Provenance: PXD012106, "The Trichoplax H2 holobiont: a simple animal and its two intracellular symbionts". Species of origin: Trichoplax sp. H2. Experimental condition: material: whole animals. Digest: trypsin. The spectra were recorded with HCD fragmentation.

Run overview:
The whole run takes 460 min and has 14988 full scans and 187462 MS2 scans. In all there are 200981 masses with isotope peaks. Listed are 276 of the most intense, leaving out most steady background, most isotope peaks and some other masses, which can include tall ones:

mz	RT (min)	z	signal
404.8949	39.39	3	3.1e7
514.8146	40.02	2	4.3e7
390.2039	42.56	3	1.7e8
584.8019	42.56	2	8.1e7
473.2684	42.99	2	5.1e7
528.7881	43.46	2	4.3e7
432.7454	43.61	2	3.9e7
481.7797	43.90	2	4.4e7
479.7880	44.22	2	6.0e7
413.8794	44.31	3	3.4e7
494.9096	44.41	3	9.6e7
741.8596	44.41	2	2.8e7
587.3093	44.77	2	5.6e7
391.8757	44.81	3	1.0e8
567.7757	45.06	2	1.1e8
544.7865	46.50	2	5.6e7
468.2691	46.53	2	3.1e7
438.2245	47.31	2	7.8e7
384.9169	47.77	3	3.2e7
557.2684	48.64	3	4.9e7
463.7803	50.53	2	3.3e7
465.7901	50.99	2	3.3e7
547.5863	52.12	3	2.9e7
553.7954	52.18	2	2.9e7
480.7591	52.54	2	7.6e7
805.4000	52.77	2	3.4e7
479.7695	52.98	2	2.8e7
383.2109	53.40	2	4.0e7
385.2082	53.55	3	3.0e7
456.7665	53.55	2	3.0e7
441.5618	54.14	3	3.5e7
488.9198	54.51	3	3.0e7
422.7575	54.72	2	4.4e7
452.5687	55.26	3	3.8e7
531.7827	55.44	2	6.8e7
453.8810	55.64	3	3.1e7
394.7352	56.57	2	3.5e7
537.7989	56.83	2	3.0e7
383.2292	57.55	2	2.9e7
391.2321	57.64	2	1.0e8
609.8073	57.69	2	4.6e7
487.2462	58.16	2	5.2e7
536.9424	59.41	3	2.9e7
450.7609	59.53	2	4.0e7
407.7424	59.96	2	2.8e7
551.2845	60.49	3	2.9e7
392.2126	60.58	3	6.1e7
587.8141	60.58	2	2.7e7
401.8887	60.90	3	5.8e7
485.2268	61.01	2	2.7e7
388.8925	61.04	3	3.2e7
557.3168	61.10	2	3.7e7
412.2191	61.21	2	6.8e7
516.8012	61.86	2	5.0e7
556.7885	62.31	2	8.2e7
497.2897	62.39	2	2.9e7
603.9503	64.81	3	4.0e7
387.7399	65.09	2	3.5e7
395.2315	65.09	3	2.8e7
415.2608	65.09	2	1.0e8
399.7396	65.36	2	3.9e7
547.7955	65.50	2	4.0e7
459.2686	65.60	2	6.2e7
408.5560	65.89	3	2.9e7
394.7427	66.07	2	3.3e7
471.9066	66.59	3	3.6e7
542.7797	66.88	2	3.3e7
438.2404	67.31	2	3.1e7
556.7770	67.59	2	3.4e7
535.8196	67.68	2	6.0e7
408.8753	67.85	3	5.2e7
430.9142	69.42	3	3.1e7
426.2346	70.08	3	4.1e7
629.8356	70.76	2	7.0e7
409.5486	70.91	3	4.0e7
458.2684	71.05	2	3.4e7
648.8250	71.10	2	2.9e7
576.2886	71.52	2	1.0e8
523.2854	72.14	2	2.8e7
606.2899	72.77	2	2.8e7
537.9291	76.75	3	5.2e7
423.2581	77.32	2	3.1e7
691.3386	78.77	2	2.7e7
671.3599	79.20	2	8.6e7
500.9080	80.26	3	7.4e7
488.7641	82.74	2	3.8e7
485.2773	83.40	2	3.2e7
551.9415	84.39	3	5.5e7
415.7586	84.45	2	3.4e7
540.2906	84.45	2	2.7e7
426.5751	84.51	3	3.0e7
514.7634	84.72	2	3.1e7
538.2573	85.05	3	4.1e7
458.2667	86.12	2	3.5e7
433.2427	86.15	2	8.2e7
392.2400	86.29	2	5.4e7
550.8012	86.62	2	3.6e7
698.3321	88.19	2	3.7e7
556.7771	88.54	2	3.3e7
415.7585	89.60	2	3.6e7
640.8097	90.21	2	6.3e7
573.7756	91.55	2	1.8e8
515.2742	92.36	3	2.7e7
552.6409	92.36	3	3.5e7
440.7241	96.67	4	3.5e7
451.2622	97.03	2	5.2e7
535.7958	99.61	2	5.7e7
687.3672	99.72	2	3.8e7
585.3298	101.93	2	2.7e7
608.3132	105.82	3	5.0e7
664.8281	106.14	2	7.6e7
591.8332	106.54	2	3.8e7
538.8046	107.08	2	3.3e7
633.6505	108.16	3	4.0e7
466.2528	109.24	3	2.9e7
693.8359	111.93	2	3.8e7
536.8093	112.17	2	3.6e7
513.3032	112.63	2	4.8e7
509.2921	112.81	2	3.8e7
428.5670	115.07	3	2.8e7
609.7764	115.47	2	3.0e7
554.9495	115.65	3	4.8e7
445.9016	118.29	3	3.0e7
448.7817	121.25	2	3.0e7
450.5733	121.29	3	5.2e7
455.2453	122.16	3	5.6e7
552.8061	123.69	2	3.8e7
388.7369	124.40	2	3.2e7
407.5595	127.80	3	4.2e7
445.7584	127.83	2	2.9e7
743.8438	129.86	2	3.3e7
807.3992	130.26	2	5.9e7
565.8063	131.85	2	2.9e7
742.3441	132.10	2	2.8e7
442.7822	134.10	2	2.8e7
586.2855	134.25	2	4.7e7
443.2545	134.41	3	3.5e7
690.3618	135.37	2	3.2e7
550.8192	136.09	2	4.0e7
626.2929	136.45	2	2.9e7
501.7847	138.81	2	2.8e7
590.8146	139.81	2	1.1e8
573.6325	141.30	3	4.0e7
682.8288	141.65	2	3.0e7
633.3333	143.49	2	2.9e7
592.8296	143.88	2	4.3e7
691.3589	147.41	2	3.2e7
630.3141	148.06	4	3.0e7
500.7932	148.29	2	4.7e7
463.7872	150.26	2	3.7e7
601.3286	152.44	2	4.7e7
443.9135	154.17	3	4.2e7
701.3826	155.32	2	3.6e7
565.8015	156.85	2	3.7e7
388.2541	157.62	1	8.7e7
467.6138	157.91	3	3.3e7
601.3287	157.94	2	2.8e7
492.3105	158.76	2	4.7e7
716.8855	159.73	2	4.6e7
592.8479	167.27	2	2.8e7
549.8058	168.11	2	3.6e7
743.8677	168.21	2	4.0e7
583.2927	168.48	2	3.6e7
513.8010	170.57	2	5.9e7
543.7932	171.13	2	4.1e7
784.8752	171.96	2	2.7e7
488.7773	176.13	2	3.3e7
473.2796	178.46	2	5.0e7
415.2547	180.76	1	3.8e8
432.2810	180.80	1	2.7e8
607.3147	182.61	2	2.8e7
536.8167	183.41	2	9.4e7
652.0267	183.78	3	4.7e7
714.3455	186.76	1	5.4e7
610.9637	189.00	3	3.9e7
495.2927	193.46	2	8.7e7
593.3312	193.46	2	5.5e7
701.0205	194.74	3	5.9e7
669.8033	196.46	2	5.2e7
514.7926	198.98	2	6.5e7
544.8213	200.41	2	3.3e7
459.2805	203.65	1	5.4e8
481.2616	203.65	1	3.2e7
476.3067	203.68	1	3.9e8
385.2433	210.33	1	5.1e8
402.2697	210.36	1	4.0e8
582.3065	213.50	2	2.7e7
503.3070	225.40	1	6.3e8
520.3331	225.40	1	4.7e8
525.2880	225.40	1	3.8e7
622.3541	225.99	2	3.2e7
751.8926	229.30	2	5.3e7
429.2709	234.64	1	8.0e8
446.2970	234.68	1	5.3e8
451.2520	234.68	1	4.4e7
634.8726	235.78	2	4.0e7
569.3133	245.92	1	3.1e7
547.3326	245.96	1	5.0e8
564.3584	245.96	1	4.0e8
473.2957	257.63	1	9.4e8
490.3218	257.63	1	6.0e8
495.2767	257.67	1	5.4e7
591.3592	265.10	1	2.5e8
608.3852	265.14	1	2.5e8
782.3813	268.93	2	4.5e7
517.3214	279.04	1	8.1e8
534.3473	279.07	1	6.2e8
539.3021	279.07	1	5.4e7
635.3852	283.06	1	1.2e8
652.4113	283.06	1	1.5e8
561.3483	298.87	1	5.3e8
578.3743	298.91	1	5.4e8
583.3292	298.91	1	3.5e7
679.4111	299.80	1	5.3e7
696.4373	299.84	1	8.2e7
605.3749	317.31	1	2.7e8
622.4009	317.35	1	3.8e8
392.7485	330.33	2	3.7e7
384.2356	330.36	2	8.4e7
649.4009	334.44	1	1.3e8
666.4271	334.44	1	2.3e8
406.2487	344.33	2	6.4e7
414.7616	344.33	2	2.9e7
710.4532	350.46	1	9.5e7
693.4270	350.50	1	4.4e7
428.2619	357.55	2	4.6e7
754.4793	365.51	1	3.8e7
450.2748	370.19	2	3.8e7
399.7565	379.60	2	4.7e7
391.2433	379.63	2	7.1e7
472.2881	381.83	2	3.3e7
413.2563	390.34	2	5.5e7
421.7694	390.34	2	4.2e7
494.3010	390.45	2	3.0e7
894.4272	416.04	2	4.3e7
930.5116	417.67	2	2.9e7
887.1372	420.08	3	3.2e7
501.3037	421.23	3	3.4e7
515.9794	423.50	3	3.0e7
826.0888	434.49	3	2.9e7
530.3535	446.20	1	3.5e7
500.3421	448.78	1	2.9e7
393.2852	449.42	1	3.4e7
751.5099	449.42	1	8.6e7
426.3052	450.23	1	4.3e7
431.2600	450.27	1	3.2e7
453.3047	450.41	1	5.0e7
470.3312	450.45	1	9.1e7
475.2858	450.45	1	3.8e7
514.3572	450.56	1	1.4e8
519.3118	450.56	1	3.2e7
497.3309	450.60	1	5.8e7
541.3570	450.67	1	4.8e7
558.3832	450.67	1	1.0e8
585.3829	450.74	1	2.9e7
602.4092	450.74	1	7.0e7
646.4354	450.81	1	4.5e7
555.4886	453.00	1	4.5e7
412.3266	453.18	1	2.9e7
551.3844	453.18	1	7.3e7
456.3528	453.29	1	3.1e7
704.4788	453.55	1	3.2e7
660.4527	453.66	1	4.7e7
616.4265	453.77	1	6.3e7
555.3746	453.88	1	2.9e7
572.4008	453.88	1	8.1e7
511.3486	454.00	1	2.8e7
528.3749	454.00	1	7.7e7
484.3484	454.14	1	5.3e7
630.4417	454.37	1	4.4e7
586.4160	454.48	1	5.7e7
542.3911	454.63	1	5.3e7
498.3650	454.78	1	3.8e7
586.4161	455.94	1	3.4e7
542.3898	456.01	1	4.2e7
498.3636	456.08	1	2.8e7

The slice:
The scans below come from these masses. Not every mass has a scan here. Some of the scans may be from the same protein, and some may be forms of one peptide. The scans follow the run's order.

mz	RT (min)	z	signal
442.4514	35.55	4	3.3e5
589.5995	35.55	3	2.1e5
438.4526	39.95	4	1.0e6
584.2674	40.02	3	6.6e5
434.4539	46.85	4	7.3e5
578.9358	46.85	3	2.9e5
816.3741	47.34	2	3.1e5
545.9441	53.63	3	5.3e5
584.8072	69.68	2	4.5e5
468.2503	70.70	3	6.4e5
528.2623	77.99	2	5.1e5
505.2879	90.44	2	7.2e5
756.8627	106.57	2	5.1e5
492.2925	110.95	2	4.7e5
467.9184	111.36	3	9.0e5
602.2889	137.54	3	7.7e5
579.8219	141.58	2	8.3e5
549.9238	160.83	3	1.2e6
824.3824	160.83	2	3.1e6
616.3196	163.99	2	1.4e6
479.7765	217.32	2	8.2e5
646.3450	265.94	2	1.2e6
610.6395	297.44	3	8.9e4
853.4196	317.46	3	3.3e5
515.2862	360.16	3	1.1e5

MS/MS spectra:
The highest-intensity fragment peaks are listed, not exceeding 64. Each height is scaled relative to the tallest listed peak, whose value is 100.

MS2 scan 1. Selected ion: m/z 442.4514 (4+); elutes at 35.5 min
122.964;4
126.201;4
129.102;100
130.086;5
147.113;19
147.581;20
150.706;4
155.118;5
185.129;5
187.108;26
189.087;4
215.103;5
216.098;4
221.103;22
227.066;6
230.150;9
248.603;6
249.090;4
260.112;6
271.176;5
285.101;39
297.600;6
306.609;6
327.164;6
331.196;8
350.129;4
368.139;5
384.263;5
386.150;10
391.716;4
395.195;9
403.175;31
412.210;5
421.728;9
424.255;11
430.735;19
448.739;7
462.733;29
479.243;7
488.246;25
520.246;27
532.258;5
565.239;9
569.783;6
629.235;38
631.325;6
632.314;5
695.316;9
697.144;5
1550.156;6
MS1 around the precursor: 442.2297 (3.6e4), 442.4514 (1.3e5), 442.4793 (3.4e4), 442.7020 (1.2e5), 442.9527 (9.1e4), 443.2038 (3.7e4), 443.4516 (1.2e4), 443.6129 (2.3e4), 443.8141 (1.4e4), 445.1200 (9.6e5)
Peak identities: 129.102 y1-H2O, 130.086 y1-NH3, 147.113 y1, 221.103 b2-CH4SO, 230.150 y2-CH4SO, 248.603 b4-H2O 2+, 285.101 b2, 306.609 b5-NH3 2+, 331.196 y3-CH4SO, 368.139 b3-H2O, 386.150 b3, 395.195 y3, 412.210 y6 2+, 430.735 y7-CH4SO 2+, 462.733 y7 2+, 488.246 y8-CH4SO 2+, 520.246 y8 2+, 532.258 y4, 565.239 b5-CH4SO, 569.783 y9 2+, 629.235 b5, 695.316 y5
Possible identities:
1) HM(+15.99)TQDVDTKYHTM(+15.99)K - secure
Source protein: Tetraspanin (TRIADDRAFT_58643, B3S398, Trichoplax adhaerens)

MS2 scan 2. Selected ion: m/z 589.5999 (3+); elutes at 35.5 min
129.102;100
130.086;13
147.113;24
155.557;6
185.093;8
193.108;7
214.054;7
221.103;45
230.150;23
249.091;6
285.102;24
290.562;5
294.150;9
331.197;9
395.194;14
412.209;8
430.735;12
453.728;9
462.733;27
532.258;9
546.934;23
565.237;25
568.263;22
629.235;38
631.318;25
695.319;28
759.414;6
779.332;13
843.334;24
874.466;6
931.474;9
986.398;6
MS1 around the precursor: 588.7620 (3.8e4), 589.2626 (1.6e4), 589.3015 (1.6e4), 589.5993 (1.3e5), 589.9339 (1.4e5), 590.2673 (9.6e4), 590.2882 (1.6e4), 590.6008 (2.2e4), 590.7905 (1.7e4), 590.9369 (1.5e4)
Same neutral mass as scan 1, in a different charge state and at about the same time. The peaks in common include scan 1's b2, b5, y1, y3, y4, y5, y6 2+ and y7 2+.
Peak identities: 129.102 y1-H2O, 130.086 y1-NH3, 147.113 y1, 221.103 b2-CH4SO, 230.150 y2-CH4SO, 249.091 b4-NH3 2+, 285.102 b2, 294.150 y2, 331.197 y3-CH4SO, 395.194 y3, 412.209 y6 2+, 430.735 y7-CH4SO 2+, 453.728 y7-H2O 2+, 462.733 y7 2+, 532.258 y4, 565.237 b5-CH4SO, 568.263 prec-CH4SO 3+, 629.235 b5, 631.318 y5-CH4SO, 695.319 y5, 759.414 y6-CH4SO, 779.332 b7-CH4SO, 843.334 b7
Possible identities:
1) HM(+15.99)TQDVDTKYHTM(+15.99)K - secure
Source protein: Tetraspanin (TRIADDRAFT_58643, B3S398, Trichoplax adhaerens)

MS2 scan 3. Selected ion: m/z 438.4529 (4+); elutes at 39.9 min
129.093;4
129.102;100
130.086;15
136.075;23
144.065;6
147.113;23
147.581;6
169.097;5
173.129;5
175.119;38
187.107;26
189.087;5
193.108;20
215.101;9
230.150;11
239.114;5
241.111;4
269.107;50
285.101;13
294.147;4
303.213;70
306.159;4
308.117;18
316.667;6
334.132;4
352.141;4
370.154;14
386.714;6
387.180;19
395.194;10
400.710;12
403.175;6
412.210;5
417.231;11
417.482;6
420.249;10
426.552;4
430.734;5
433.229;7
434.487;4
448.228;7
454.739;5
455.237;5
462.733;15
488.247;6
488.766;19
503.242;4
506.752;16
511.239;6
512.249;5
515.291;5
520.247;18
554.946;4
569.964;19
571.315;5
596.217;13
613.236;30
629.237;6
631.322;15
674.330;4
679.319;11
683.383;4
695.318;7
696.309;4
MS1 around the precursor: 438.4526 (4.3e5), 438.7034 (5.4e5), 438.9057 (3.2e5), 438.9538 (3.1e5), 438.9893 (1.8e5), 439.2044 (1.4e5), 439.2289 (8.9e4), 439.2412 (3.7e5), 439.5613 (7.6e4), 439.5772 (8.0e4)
Compared with scan 1, the neutral mass is about 15.99 Da lighter. Shared peaks include scan 1's y1, y3, y5, y6 2+, y7 2+ and y8 2+. Shifted by that mass: scan 1's b2 to 269.107, b3 to 370.154, b5 to 613.236.
Peak identities: 129.102 y1-H2O, 130.086 y1-NH3, 136.075 immonium Y, 147.113 y1, 230.150 y2-CH4SO, 241.111 a2, 269.107 b2, 294.147 y2, 352.141 b3-H2O, 370.154 b3, 395.194 y3, 412.210 y6 2+, 430.734 y7-CH4SO 2+, 462.733 y7 2+, 488.247 y8-CH4SO 2+, 511.239 y8-H2O 2+, 520.247 y8 2+, 596.217 b5-NH3, 613.236 b5, 631.322 y5-CH4SO, 695.318 y5
Possible identities:
1) HMTQDVDTKYHTM(+15.99)K - secure
Source protein: Tetraspanin (TRIADDRAFT_58643, B3S398, Trichoplax adhaerens)

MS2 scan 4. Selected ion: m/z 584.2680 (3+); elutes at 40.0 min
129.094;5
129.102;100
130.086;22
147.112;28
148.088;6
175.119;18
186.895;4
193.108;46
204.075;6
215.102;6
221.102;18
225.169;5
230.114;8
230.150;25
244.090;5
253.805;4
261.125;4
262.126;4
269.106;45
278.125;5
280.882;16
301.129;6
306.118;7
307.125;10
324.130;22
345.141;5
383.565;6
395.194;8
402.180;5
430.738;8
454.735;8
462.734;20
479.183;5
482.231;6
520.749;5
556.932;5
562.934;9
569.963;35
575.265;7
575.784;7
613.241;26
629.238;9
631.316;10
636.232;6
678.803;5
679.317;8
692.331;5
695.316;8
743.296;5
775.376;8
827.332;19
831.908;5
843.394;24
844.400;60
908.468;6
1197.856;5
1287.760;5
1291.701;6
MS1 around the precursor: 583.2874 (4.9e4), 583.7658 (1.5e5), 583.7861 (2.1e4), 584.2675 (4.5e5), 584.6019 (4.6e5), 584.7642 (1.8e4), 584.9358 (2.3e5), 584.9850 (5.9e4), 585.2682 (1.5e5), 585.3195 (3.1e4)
Same neutral mass as scan 3, at another charge and at about the same time. Shared peaks include that scan's b2, b5, y1, y3, y5 and y7 2+.
Peak identities: 129.102 y1-H2O, 130.086 y1-NH3, 147.112 y1, 230.150 y2-CH4SO, 269.106 b2, 307.125 b5 2+, 345.141 int(TQD), 395.194 y3, 402.180 int(YHT), 462.734 y7 2+, 562.934 prec-CH4SO 3+, 613.241 b5, 631.316 y5-CH4SO, 678.803 b11 2+, 695.316 y5, 827.332 b7
Possible identities:
1) HMTQDVDTKYHTM(+15.99)K - probable
Source protein: Tetraspanin (TRIADDRAFT_58643, B3S398, Trichoplax adhaerens)

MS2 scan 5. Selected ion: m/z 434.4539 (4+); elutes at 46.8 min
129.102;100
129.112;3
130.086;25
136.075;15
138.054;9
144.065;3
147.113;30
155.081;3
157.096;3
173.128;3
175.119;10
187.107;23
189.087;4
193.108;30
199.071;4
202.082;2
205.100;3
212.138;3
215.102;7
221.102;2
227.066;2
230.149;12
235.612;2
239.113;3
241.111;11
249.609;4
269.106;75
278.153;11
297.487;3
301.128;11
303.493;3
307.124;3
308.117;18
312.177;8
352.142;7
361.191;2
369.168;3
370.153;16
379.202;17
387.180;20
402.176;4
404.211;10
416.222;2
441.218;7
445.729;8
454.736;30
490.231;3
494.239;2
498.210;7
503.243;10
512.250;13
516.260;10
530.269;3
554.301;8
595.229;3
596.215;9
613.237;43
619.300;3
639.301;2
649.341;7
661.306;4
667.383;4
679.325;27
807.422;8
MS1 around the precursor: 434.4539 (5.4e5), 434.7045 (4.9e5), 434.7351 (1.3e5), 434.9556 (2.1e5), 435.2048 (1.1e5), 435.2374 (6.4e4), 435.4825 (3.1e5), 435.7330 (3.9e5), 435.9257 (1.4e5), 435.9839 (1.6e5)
Compared with scan 4, the neutral mass is about 16.00 Da lighter. Recurring here: that scan's b2, b5, b5 2+ and y1. Shifted by that mass, divided by the ion's charge: scan 4's y3 to 379.202, y5 to 679.325, y7 2+ to 454.736.
Peak identities: 129.102 y1-H2O, 130.086 y1-NH3, 136.075 immonium Y, 147.113 y1, 187.107 int(DV-CO), 212.138 int(TK-H2O), 215.102 int(DV), 221.102 int(HT-H2O), 230.149 int(TK), 239.113 int(HT), 241.111 a2, 249.609 b4 2+, 269.106 b2, 278.153 y2, 301.128 int(YH), 303.493 y7 3+, 307.124 b5 2+, 352.142 b3-H2O, 361.191 y3-H2O, 370.153 b3, 379.202 y3, 402.176 int(YHT), 404.211 y6 2+, 445.729 y7-H2O 2+, 454.736 y7 2+, 498.210 b4, 503.243 y8-H2O 2+, 512.250 y8 2+, 516.260 y4, 530.269 int(TKYH), 595.229 b5-H2O, 596.215 b5-NH3, 613.237 b5, 619.300 y10 2+, 661.306 y5-H2O, 679.325 y5, 807.422 y6
Possible identities:
1) HMTQDVDTKYHTMK - secure
Source protein: Tetraspanin (TRIADDRAFT_58643, B3S398, Trichoplax adhaerens)

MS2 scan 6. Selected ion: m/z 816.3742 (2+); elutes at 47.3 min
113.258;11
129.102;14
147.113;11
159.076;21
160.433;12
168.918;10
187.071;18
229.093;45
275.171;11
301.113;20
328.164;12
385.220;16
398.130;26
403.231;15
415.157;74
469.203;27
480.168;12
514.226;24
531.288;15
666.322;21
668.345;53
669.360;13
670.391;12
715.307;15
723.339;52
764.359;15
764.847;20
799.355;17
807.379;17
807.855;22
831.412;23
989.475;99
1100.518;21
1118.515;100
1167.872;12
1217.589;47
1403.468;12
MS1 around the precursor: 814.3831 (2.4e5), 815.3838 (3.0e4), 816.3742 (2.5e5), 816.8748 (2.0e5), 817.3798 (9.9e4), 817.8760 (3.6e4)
Peak identities: nothing assigned
Possible identities: no reliable match

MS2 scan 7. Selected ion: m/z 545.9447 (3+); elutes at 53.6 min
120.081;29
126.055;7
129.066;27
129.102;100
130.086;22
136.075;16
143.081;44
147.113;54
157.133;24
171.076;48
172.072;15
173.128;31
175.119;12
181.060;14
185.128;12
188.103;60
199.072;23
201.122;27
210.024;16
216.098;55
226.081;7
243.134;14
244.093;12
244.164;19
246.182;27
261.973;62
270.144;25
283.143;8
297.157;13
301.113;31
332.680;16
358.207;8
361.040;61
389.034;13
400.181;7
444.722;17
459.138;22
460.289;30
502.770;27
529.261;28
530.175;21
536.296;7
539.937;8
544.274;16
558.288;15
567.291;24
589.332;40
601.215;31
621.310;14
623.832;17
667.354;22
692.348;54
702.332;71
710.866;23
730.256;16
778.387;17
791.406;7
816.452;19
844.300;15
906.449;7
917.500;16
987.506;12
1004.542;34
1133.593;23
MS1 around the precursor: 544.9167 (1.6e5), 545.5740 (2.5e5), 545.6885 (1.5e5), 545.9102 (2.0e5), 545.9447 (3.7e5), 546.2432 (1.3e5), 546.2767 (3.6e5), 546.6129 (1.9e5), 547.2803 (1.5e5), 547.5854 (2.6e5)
Peak identities: 129.102 y1-H2O, 130.086 y1-NH3, 147.113 y1, 188.103 a2, 199.072 b2-NH3, 216.098 b2, 460.289 y4, 502.770 y9 2+, 539.937 prec-H2O 3+, 558.288 y10-H2O 2+, 567.291 y10 2+, 589.332 y5, 623.832 y11 2+, 667.354 y12 2+, 710.866 y13 2+, 816.452 y7, 917.500 y8, 987.506 y9-NH3, 1004.542 y9, 1133.593 y10
Possible identities:
1) NTSSIESTNLEANKK - secure
Source protein: Uncharacterized protein (TRIADDRAFT_59745, B3S6B4, Trichoplax adhaerens)

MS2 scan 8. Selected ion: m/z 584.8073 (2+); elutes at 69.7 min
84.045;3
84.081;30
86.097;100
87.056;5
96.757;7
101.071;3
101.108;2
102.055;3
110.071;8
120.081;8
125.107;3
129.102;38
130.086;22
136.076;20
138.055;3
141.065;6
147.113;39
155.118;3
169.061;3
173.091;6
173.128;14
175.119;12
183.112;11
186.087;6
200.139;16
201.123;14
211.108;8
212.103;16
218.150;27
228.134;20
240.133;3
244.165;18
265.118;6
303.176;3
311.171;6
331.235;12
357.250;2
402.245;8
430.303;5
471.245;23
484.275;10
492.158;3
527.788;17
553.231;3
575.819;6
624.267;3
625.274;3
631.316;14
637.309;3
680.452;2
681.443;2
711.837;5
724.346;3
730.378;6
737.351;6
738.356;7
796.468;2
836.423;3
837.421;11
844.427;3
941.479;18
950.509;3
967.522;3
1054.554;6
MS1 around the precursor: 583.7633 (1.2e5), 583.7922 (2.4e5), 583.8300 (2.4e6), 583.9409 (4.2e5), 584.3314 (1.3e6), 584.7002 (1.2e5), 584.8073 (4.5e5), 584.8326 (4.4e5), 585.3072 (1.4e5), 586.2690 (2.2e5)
Peak identities: 84.045 immonium Q-NH3, 86.097 immonium L/I, 87.056 immonium N, 101.071 immonium Q, 175.119 y1, 200.139 a2, 211.108 b2-NH3, 228.134 b2, 303.176 y2, 311.171 int(PNV), 402.245 y3, 471.245 y8 2+, 631.316 y5, 730.378 y6, 844.427 y7, 941.479 y8
Possible identities:
1) INPNVNDVQR - secure
Source protein: Uncharacterized protein (TRIADDRAFT_59978, B3S6Z1, Trichoplax adhaerens)

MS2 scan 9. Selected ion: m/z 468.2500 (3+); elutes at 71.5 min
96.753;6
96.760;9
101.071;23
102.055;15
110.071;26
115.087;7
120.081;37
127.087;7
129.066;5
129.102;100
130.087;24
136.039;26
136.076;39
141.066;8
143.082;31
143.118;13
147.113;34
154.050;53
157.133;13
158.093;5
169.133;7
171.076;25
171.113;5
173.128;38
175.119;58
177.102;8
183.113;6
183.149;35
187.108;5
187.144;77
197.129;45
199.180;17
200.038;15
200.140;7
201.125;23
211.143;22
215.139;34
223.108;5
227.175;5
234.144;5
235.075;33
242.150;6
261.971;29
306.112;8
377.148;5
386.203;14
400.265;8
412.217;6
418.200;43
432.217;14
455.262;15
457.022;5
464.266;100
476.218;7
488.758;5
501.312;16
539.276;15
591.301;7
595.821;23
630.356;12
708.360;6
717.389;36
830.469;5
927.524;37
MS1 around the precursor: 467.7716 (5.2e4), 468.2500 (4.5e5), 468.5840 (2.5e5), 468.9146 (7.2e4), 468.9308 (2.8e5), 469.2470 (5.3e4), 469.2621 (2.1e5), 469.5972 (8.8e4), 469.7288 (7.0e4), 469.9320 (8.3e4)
Peak identities: nothing assigned
Possible identities: no peptide assigned

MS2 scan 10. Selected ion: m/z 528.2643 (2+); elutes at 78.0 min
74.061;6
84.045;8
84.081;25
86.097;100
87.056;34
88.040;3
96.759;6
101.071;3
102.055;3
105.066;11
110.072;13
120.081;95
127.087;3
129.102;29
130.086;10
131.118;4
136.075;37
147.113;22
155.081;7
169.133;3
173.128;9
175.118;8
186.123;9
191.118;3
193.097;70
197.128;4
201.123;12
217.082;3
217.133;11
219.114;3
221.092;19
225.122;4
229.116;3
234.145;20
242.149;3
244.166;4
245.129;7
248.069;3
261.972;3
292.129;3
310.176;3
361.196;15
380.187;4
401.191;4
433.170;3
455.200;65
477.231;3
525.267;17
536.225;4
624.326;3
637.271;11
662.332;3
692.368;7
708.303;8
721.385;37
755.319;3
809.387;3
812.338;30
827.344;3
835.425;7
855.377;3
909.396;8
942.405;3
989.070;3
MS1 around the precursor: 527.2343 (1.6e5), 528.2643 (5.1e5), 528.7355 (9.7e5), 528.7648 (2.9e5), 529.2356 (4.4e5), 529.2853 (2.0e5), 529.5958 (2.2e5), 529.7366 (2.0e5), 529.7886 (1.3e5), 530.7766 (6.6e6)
Peak identities: 74.061 immonium T, 84.081 immonium K-NH3, 87.056 immonium N, 129.102 y1-H2O, 130.086 y1-NH3, 136.075 immonium Y, 147.113 y1, 193.097 a2, 221.092 b2, 310.176 y2, 361.196 y6 2+, 525.267 y4, 624.326 y5, 721.385 y6, 835.425 y7, 909.396 b8
Possible identities:
1) GYNPVTNYK - probable
Source protein: Carboxylesterase type B domain-containing protein (TRIADDRAFT_64430, B3SES9, Trichoplax adhaerens)

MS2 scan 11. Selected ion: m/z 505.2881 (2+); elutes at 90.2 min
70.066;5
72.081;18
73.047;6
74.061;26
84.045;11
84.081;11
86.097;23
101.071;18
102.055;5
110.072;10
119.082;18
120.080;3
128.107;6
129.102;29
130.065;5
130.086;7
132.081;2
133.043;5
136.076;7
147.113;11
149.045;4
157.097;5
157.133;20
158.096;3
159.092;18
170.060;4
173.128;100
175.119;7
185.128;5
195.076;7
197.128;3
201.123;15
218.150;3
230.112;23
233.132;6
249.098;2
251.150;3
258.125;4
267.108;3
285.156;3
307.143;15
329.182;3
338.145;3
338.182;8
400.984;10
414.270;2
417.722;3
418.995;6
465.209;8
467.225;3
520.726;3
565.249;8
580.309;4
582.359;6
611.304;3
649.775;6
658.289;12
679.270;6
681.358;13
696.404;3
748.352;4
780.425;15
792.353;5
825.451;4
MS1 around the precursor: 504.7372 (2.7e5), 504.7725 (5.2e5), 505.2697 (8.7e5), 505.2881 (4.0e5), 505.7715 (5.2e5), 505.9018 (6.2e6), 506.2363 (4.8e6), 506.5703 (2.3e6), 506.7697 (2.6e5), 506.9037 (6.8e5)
Peak identities: 70.066 immonium P, 84.045 immonium E-H2O, 84.081 immonium K-NH3, 86.097 immonium L/I, 102.055 immonium E, 129.102 y1-H2O, 130.086 y1-NH3, 147.113 y1, 157.133 a2, 185.128 b2, 414.270 y4, 582.359 y6, 696.404 y7, 825.451 y8
Possible identities:
1) AIENPAGPLK - probable
Source protein: JmjC domain-containing protein (TRIADDRAFT_52144, B3RLW3, Trichoplax adhaerens)
Likely interfering peptide: TQVTIEYR [z=2] - 175.119 y1, 230.112 b2, 329.182 b3, 338.182 y2, 467.225 y3, 580.309 y4, 681.358 y5, 780.425 y6

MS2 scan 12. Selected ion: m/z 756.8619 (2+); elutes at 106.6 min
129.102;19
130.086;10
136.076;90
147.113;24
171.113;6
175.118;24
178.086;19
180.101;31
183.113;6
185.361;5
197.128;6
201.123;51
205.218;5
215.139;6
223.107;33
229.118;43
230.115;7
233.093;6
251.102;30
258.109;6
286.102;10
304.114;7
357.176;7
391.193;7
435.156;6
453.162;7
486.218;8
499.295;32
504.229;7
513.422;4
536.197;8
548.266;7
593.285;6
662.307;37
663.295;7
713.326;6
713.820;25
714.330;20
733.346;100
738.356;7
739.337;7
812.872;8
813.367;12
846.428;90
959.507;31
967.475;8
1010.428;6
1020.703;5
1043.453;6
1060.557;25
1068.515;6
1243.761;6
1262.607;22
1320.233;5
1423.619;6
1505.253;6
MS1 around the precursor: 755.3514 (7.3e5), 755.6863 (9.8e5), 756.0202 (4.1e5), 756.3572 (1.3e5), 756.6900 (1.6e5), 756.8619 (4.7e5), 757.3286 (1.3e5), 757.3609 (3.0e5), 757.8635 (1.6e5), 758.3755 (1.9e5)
Peak identities: 129.102 y1-H2O, 130.086 y1-NH3, 136.076 immonium Y, 147.113 y1, 197.128 int(TL-H2O), 201.123 y2-NH3, 215.139 int(TL), 223.107 a2, 233.093 b2-H2O, 251.102 b2, 286.102 int(SDT-H2O), 304.114 int(SDT), 435.156 b4-H2O, 453.162 b4, 536.197 b5-H2O, 548.266 y5, 662.307 y6, 733.346 y7, 846.428 y8, 959.507 y9, 1060.557 y10, 1262.607 y12
Possible identities:
1) YSSDTLLANSNEAK - secure
Source protein: Pre-mRNA-splicing factor ISY1 homolog (TRIADDRAFT_23391, B3RV12, Trichoplax adhaerens)

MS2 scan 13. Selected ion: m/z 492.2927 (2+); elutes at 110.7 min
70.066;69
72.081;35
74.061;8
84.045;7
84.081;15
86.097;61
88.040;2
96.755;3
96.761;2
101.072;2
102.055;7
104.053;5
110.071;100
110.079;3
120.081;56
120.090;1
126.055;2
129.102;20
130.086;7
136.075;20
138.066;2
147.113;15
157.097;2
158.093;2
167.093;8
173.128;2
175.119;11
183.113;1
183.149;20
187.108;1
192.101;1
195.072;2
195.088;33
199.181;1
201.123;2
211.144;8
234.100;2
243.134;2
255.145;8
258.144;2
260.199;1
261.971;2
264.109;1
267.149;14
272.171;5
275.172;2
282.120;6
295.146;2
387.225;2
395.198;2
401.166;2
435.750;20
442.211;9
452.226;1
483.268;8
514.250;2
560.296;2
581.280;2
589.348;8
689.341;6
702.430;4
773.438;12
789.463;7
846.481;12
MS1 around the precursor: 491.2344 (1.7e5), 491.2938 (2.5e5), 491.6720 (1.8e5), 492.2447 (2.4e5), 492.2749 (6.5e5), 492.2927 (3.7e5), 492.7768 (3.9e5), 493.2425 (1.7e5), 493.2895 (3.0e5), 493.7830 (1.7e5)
Peak identities: 70.066 immonium P, 84.045 immonium E-H2O, 84.081 immonium K-NH3, 86.097 immonium L/I, 102.055 immonium E, 129.102 y1-H2O, 130.086 y1-NH3, 147.113 y1, 183.149 a2, 211.144 b2, 260.199 y2, 387.225 y7 2+, 401.166 int(PSSE), 435.750 y8 2+, 514.250 int(PSSEI), 589.348 y5, 773.438 y7
Possible identities:
1) LPPSSEIIK - favoured
Source protein: Uncharacterized protein (TRIADDRAFT_59978, B3S6Z1, Trichoplax adhaerens), if the peptide is right
Likely interfering peptide: HGSLGFLPR [z=2] - 175.119 y1, 195.088 b2, 272.171 y2, 282.120 b3, 452.226 b5, 702.430 y6, 789.463 y7, 846.481 y8

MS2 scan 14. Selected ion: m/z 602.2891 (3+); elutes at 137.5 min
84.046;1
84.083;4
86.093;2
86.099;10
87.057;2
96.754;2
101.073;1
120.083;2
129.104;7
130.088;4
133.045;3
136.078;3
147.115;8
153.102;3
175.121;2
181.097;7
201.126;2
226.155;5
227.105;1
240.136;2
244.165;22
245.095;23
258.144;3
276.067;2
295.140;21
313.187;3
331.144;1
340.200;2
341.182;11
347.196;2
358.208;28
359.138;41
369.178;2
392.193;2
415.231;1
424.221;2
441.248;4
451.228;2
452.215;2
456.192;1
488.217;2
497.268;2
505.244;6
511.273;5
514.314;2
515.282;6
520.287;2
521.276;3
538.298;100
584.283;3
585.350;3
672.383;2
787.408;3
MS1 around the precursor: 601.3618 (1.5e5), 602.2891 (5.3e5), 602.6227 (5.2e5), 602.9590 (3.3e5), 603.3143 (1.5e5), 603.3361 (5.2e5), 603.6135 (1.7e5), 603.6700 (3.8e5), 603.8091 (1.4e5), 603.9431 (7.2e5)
Peak identities: 86.099 immonium L/I, 120.083 immonium F, 130.088 y1-NH3, 147.115 y1, 258.144 y5 2+, 347.196 y3, 497.268 y5-H2O, 514.314 b4, 515.282 y5, 585.350 b5, 672.383 b6, 787.408 b7
Possible identities:
1) RPFLASDC(+57.02)DDLPAAEK - probable
Source protein: Pre-mRNA-splicing factor ISY1 homolog (TRIADDRAFT_23391, B3RV12, Trichoplax adhaerens)

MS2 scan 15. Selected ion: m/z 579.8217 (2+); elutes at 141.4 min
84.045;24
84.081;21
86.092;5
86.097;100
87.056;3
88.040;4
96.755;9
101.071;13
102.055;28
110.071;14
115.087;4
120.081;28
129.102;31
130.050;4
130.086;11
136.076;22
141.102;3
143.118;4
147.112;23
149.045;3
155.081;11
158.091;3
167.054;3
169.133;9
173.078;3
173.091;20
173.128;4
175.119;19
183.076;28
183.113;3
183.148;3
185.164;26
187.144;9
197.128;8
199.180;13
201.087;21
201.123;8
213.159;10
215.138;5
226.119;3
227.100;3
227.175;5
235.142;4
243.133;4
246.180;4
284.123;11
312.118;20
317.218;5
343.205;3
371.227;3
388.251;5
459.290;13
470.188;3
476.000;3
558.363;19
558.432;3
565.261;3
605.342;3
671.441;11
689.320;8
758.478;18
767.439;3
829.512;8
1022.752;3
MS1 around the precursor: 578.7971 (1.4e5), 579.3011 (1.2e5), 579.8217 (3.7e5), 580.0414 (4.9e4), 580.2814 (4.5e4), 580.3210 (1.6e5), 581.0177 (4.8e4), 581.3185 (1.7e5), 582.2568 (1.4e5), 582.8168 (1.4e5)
Peak identities: 84.045 immonium E-H2O, 84.081 immonium K-NH3, 86.097 immonium L/I, 102.055 a1, 129.102 y1-H2O, 130.086 y1-NH3, 147.112 y1, 173.091 a2, 173.128 int(SL-CO), 183.076 b2-H2O, 183.113 int(SL-H2O), 185.164 int(LV-CO), 201.087 b2, 201.123 int(SL), 213.159 int(LV), 246.180 y2, 312.118 b3-H2O, 317.218 y3, 371.227 y4-NH3, 388.251 y4, 459.290 y5, 470.188 b5-H2O, 558.363 y6, 671.441 y7, 758.478 y8, 829.512 y9
Possible identities:
1) EAEASLVAAAVK - secure
Source protein: Pre-mRNA-splicing factor ISY1 homolog (TRIADDRAFT_23391, B3RV12, Trichoplax adhaerens)

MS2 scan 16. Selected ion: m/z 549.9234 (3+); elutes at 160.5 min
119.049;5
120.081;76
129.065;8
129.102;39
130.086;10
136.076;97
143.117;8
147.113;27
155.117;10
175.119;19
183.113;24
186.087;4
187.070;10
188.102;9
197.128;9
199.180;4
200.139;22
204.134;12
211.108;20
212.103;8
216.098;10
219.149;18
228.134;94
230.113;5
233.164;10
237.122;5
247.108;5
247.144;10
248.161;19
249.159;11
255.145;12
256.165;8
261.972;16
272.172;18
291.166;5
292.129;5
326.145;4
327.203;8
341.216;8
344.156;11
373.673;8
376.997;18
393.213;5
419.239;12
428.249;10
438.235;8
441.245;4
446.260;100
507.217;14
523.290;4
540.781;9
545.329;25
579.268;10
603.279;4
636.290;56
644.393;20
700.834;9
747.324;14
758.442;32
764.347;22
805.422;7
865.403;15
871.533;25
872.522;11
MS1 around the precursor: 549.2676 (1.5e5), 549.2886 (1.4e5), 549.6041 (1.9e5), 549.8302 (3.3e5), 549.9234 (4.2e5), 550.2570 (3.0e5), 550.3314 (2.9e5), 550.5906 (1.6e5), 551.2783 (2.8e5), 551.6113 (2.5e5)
Peak identities: 120.081 immonium F, 136.076 immonium Y, 175.119 y1, 188.102 a2, 216.098 b2, 255.145 y2-NH3, 272.172 y2, 326.145 b3-H2O, 344.156 b3, 419.239 y3, 507.217 b4, 579.268 y4, 603.279 b5-NH3, 636.290 y5, 747.324 y6-NH3, 764.347 y6, 865.403 y7
Possible identities:
1) NTQYIYTQGC(+57.02)FPR - secure
Source protein: Tetraspanin (TRIADDRAFT_58643, B3S398, Trichoplax adhaerens)
Likely interfering peptide: LNLNVVPTTK [z=2] - 147.113 y1, 228.134 b2, 248.161 y2, 341.216 b3, 446.260 y4, 545.329 y5, 644.393 y6, 758.442 y7

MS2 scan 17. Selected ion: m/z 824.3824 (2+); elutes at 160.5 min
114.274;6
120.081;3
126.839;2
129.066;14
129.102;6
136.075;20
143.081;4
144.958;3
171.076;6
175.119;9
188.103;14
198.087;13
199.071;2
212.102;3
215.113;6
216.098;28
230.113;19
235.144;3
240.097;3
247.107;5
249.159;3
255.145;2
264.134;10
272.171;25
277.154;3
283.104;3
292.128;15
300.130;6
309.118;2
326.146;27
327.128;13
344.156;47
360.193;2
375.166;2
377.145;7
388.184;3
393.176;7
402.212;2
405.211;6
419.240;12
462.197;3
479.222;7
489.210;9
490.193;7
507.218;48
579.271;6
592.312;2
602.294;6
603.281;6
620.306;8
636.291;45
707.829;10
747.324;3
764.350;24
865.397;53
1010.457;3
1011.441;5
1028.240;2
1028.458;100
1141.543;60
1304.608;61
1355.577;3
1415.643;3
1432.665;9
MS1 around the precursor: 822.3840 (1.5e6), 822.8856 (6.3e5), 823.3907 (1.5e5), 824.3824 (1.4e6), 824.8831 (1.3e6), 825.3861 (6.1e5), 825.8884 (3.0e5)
The same neutral mass as scan 16, in a different charge state and at about the same time. Shared peaks include scan 16's b4, y1, y2, y3, y4, y5, y6 and y7.
Peak identities: 120.081 immonium F, 136.075 immonium Y, 175.119 y1, 188.103 a2, 198.087 b2-H2O, 199.071 b2-NH3, 212.102 int(TQ-H2O), 216.098 b2, 230.113 int(TQ), 249.159 int(YI-CO), 255.145 y2-NH3, 264.134 int(QY-CO), 272.171 y2, 277.154 int(YI), 292.128 int(QY), 326.146 b3-H2O, 327.128 b3-NH3, 344.156 b3, 375.166 int(TQY-H2O), 393.176 int(TQY), 402.212 y3-NH3, 405.211 int(QYI), 419.240 y3, 479.222 a4, 489.210 b4-H2O, 490.193 b4-NH3, 507.218 b4, 579.271 y4, 592.312 a5, 602.294 b5-H2O, 603.281 b5-NH3, 620.306 b5, 636.291 y5, 707.829 y11-H2O 2+, 747.324 y6-NH3, 764.350 y6, 865.397 y7, 1010.457 y8-H2O, 1011.441 y8-NH3, 1028.458 y8, 1141.543 y9, 1304.608 y10, 1415.643 y11-NH3, 1432.665 y11
Possible identities:
1) NTQYIYTQGC(+57.02)FPR - secure
Source protein: Tetraspanin (TRIADDRAFT_58643, B3S398, Trichoplax adhaerens)

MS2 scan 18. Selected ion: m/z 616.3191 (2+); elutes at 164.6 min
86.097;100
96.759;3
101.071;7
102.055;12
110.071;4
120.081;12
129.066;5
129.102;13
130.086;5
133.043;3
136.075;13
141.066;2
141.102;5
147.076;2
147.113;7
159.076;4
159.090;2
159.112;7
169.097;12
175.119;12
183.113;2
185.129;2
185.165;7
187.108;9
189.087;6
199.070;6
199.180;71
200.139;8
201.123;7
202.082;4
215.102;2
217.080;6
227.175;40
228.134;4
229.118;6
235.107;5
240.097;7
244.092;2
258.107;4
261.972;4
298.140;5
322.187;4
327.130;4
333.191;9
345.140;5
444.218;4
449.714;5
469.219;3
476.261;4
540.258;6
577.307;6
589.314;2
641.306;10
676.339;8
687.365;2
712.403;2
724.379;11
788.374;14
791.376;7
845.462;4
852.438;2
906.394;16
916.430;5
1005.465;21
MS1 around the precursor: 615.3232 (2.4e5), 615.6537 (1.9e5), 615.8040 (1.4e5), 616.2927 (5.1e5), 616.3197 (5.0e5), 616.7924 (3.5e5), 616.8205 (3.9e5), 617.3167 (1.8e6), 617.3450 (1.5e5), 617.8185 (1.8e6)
Peak identities: 86.097 immonium L/I, 101.071 immonium Q, 129.066 int(GA), 129.102 y1-H2O, 130.086 y1-NH3, 147.113 y1, 159.090 immonium W, 199.180 a2, 215.102 int(VD), 227.175 b2, 333.191 y2, 444.218 y3-NH3, 589.314 y5, 676.339 y6, 791.376 y7, 906.394 y8, 1005.465 y9
Possible identities:
1) LLVDDSGAQWK - secure
Source protein: ornithine decarboxylase (TRIADDRAFT_31473, B3S9G7, Trichoplax adhaerens)
Likely interfering peptide: VSEQFTAM(+15.99)FR [z=2] - 175.119 y1, 187.108 b2, 322.187 y2, 469.219 y3, 540.258 y4, 641.306 y5, 788.374 y6, 916.430 y7

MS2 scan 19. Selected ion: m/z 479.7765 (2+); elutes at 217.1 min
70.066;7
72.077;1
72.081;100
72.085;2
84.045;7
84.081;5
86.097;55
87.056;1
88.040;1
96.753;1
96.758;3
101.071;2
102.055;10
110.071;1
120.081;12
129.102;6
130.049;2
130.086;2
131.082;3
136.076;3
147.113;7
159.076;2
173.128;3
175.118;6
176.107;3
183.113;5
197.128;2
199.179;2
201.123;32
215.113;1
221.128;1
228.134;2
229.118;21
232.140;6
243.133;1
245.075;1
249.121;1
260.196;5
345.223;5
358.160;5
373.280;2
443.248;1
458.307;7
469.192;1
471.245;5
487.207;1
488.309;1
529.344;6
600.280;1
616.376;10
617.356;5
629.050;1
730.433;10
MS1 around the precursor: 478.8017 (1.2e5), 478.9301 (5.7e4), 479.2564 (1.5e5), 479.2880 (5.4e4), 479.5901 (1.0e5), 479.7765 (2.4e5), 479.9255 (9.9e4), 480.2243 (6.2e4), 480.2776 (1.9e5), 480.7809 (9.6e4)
Peak identities: 72.081 immonium V, 84.045 immonium E-H2O, 84.081 immonium K-NH3, 86.097 immonium L/I, 102.055 a1, 129.102 y1-H2O, 130.086 y1-NH3, 147.113 y1, 201.123 a2, 229.118 b2, 243.133 int(EL), 358.160 b3, 469.192 b4-H2O, 471.245 int(VEEL), 487.207 b4, 600.280 b5, 730.433 y6
Possible identities:
1) EVEELLVK - outside chance
2) DIEDIIIK - outside chance
Source protein: Pre-mRNA-splicing factor ISY1 homolog (TRIADDRAFT_23391, B3RV12, Trichoplax adhaerens), if the peptide is right

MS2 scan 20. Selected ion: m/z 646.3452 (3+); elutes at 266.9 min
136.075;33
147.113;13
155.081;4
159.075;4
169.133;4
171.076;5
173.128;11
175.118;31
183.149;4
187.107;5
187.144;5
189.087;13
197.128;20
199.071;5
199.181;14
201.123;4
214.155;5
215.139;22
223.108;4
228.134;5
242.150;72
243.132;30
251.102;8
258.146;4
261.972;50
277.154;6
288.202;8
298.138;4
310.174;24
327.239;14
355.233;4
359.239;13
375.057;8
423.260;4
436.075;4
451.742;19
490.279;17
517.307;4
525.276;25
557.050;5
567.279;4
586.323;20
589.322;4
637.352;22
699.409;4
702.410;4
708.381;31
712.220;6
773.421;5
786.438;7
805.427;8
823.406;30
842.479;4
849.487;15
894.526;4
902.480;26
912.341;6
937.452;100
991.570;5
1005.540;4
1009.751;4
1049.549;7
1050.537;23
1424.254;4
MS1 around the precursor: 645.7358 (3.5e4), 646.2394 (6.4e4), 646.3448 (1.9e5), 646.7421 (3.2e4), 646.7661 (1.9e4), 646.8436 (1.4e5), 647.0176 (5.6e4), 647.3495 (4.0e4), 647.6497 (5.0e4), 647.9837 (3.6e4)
Peak identities: nothing assigned
Possible identities: no confident match

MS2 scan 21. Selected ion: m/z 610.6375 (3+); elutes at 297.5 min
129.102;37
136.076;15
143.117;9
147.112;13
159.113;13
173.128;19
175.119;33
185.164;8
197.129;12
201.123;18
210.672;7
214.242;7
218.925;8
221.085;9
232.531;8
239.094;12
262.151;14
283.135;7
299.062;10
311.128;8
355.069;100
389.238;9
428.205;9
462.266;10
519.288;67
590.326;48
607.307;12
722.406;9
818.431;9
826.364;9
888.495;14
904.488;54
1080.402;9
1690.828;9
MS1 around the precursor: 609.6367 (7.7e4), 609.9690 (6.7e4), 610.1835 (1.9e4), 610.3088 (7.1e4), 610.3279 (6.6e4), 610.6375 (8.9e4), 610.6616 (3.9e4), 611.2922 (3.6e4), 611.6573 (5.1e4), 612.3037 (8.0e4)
Peak identities: nothing assigned
Possible identities: unknown

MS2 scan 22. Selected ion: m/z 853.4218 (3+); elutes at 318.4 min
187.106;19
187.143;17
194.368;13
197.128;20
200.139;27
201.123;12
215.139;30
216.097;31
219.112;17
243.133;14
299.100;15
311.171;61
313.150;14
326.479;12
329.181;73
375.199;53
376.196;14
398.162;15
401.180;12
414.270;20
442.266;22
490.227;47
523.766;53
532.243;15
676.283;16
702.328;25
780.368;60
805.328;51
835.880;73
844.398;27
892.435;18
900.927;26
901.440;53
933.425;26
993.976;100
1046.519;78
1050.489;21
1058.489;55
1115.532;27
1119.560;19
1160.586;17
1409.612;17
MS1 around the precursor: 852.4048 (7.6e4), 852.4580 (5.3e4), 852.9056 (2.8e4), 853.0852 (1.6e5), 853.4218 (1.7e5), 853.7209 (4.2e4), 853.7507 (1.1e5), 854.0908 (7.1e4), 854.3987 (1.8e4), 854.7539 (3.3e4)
Peak identities: nothing assigned
Possible identities: not identified

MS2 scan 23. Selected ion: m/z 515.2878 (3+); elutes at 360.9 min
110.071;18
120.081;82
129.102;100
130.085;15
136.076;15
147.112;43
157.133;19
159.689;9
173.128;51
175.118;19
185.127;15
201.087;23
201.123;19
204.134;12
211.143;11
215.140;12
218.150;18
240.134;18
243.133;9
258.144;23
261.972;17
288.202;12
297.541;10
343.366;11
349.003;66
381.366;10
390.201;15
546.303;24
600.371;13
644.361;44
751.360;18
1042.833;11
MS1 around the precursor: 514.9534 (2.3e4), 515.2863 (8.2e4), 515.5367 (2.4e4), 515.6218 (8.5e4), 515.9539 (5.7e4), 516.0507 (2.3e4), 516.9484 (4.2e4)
Peak identities: nothing assigned
Possible identities: none found

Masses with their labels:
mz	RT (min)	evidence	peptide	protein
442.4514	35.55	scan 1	HM(+15.99)TQDVDTKYHTM(+15.99)K	Tetraspanin (B3S398)
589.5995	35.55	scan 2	HM(+15.99)TQDVDTKYHTM(+15.99)K	Tetraspanin (B3S398)
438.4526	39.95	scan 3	HMTQDVDTKYHTM(+15.99)K	Tetraspanin (B3S398)
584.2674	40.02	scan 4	HMTQDVDTKYHTM(+15.99)K	Tetraspanin (B3S398)
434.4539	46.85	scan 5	HMTQDVDTKYHTMK	Tetraspanin (B3S398)
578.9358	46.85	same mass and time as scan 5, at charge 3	HMTQDVDTKYHTMK	Tetraspanin (B3S398)
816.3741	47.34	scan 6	unassigned	-
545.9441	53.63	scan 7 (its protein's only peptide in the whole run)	NTSSIESTNLEANKK	Uncharacterized protein (B3S6B4) (rests on one peptide)
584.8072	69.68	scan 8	INPNVNDVQR	Uncharacterized protein (B3S6Z1)
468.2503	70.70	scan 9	unassigned	-
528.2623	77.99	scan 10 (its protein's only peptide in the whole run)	GYNPVTNYK	Carboxylesterase type B domain-containing protein (B3SES9) (rests on one peptide)
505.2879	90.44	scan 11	AIENPAGPLK	JmjC domain-containing protein (B3RLW3)
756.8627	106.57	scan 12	YSSDTLLANSNEAK	Pre-mRNA-splicing factor ISY1 homolog (B3RV12)
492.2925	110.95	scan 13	LPPSSEIIK (uncertain)	Uncharacterized protein (B3S6Z1), if the peptide is right
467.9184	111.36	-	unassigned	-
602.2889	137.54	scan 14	RPFLASDC(+57.02)DDLPAAEK	Pre-mRNA-splicing factor ISY1 homolog (B3RV12)
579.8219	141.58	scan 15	EAEASLVAAAVK	Pre-mRNA-splicing factor ISY1 homolog (B3RV12)
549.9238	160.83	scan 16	NTQYIYTQGC(+57.02)FPR	Tetraspanin (B3S398)
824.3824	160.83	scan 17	NTQYIYTQGC(+57.02)FPR	Tetraspanin (B3S398)
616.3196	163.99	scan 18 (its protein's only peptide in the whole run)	LLVDDSGAQWK	ornithine decarboxylase (B3S9G7) (rests on one peptide)
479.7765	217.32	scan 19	EVEELLVK (only a guess)	Pre-mRNA-splicing factor ISY1 homolog (B3RV12), if the peptide is right
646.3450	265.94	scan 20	unassigned	-
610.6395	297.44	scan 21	unassigned	-
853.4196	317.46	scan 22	unassigned	-
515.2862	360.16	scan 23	unassigned	-

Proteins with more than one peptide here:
- Scans 1, 2, 3, 4, 5, 16 and 17: 2 peptides of Tetraspanin (TRIADDRAFT_58643, B3S398, Trichoplax adhaerens). These scans cover residues 122-135 and 207-219 of its 265 residues.
- Scans 12, 14 and 15: 3 peptides of Pre-mRNA-splicing factor ISY1 homolog (TRIADDRAFT_23391, B3RV12, Trichoplax adhaerens). These scans cover residues 10-25, 157-168 and 239-252 of its 258 residues. Scan 19 may belong here too.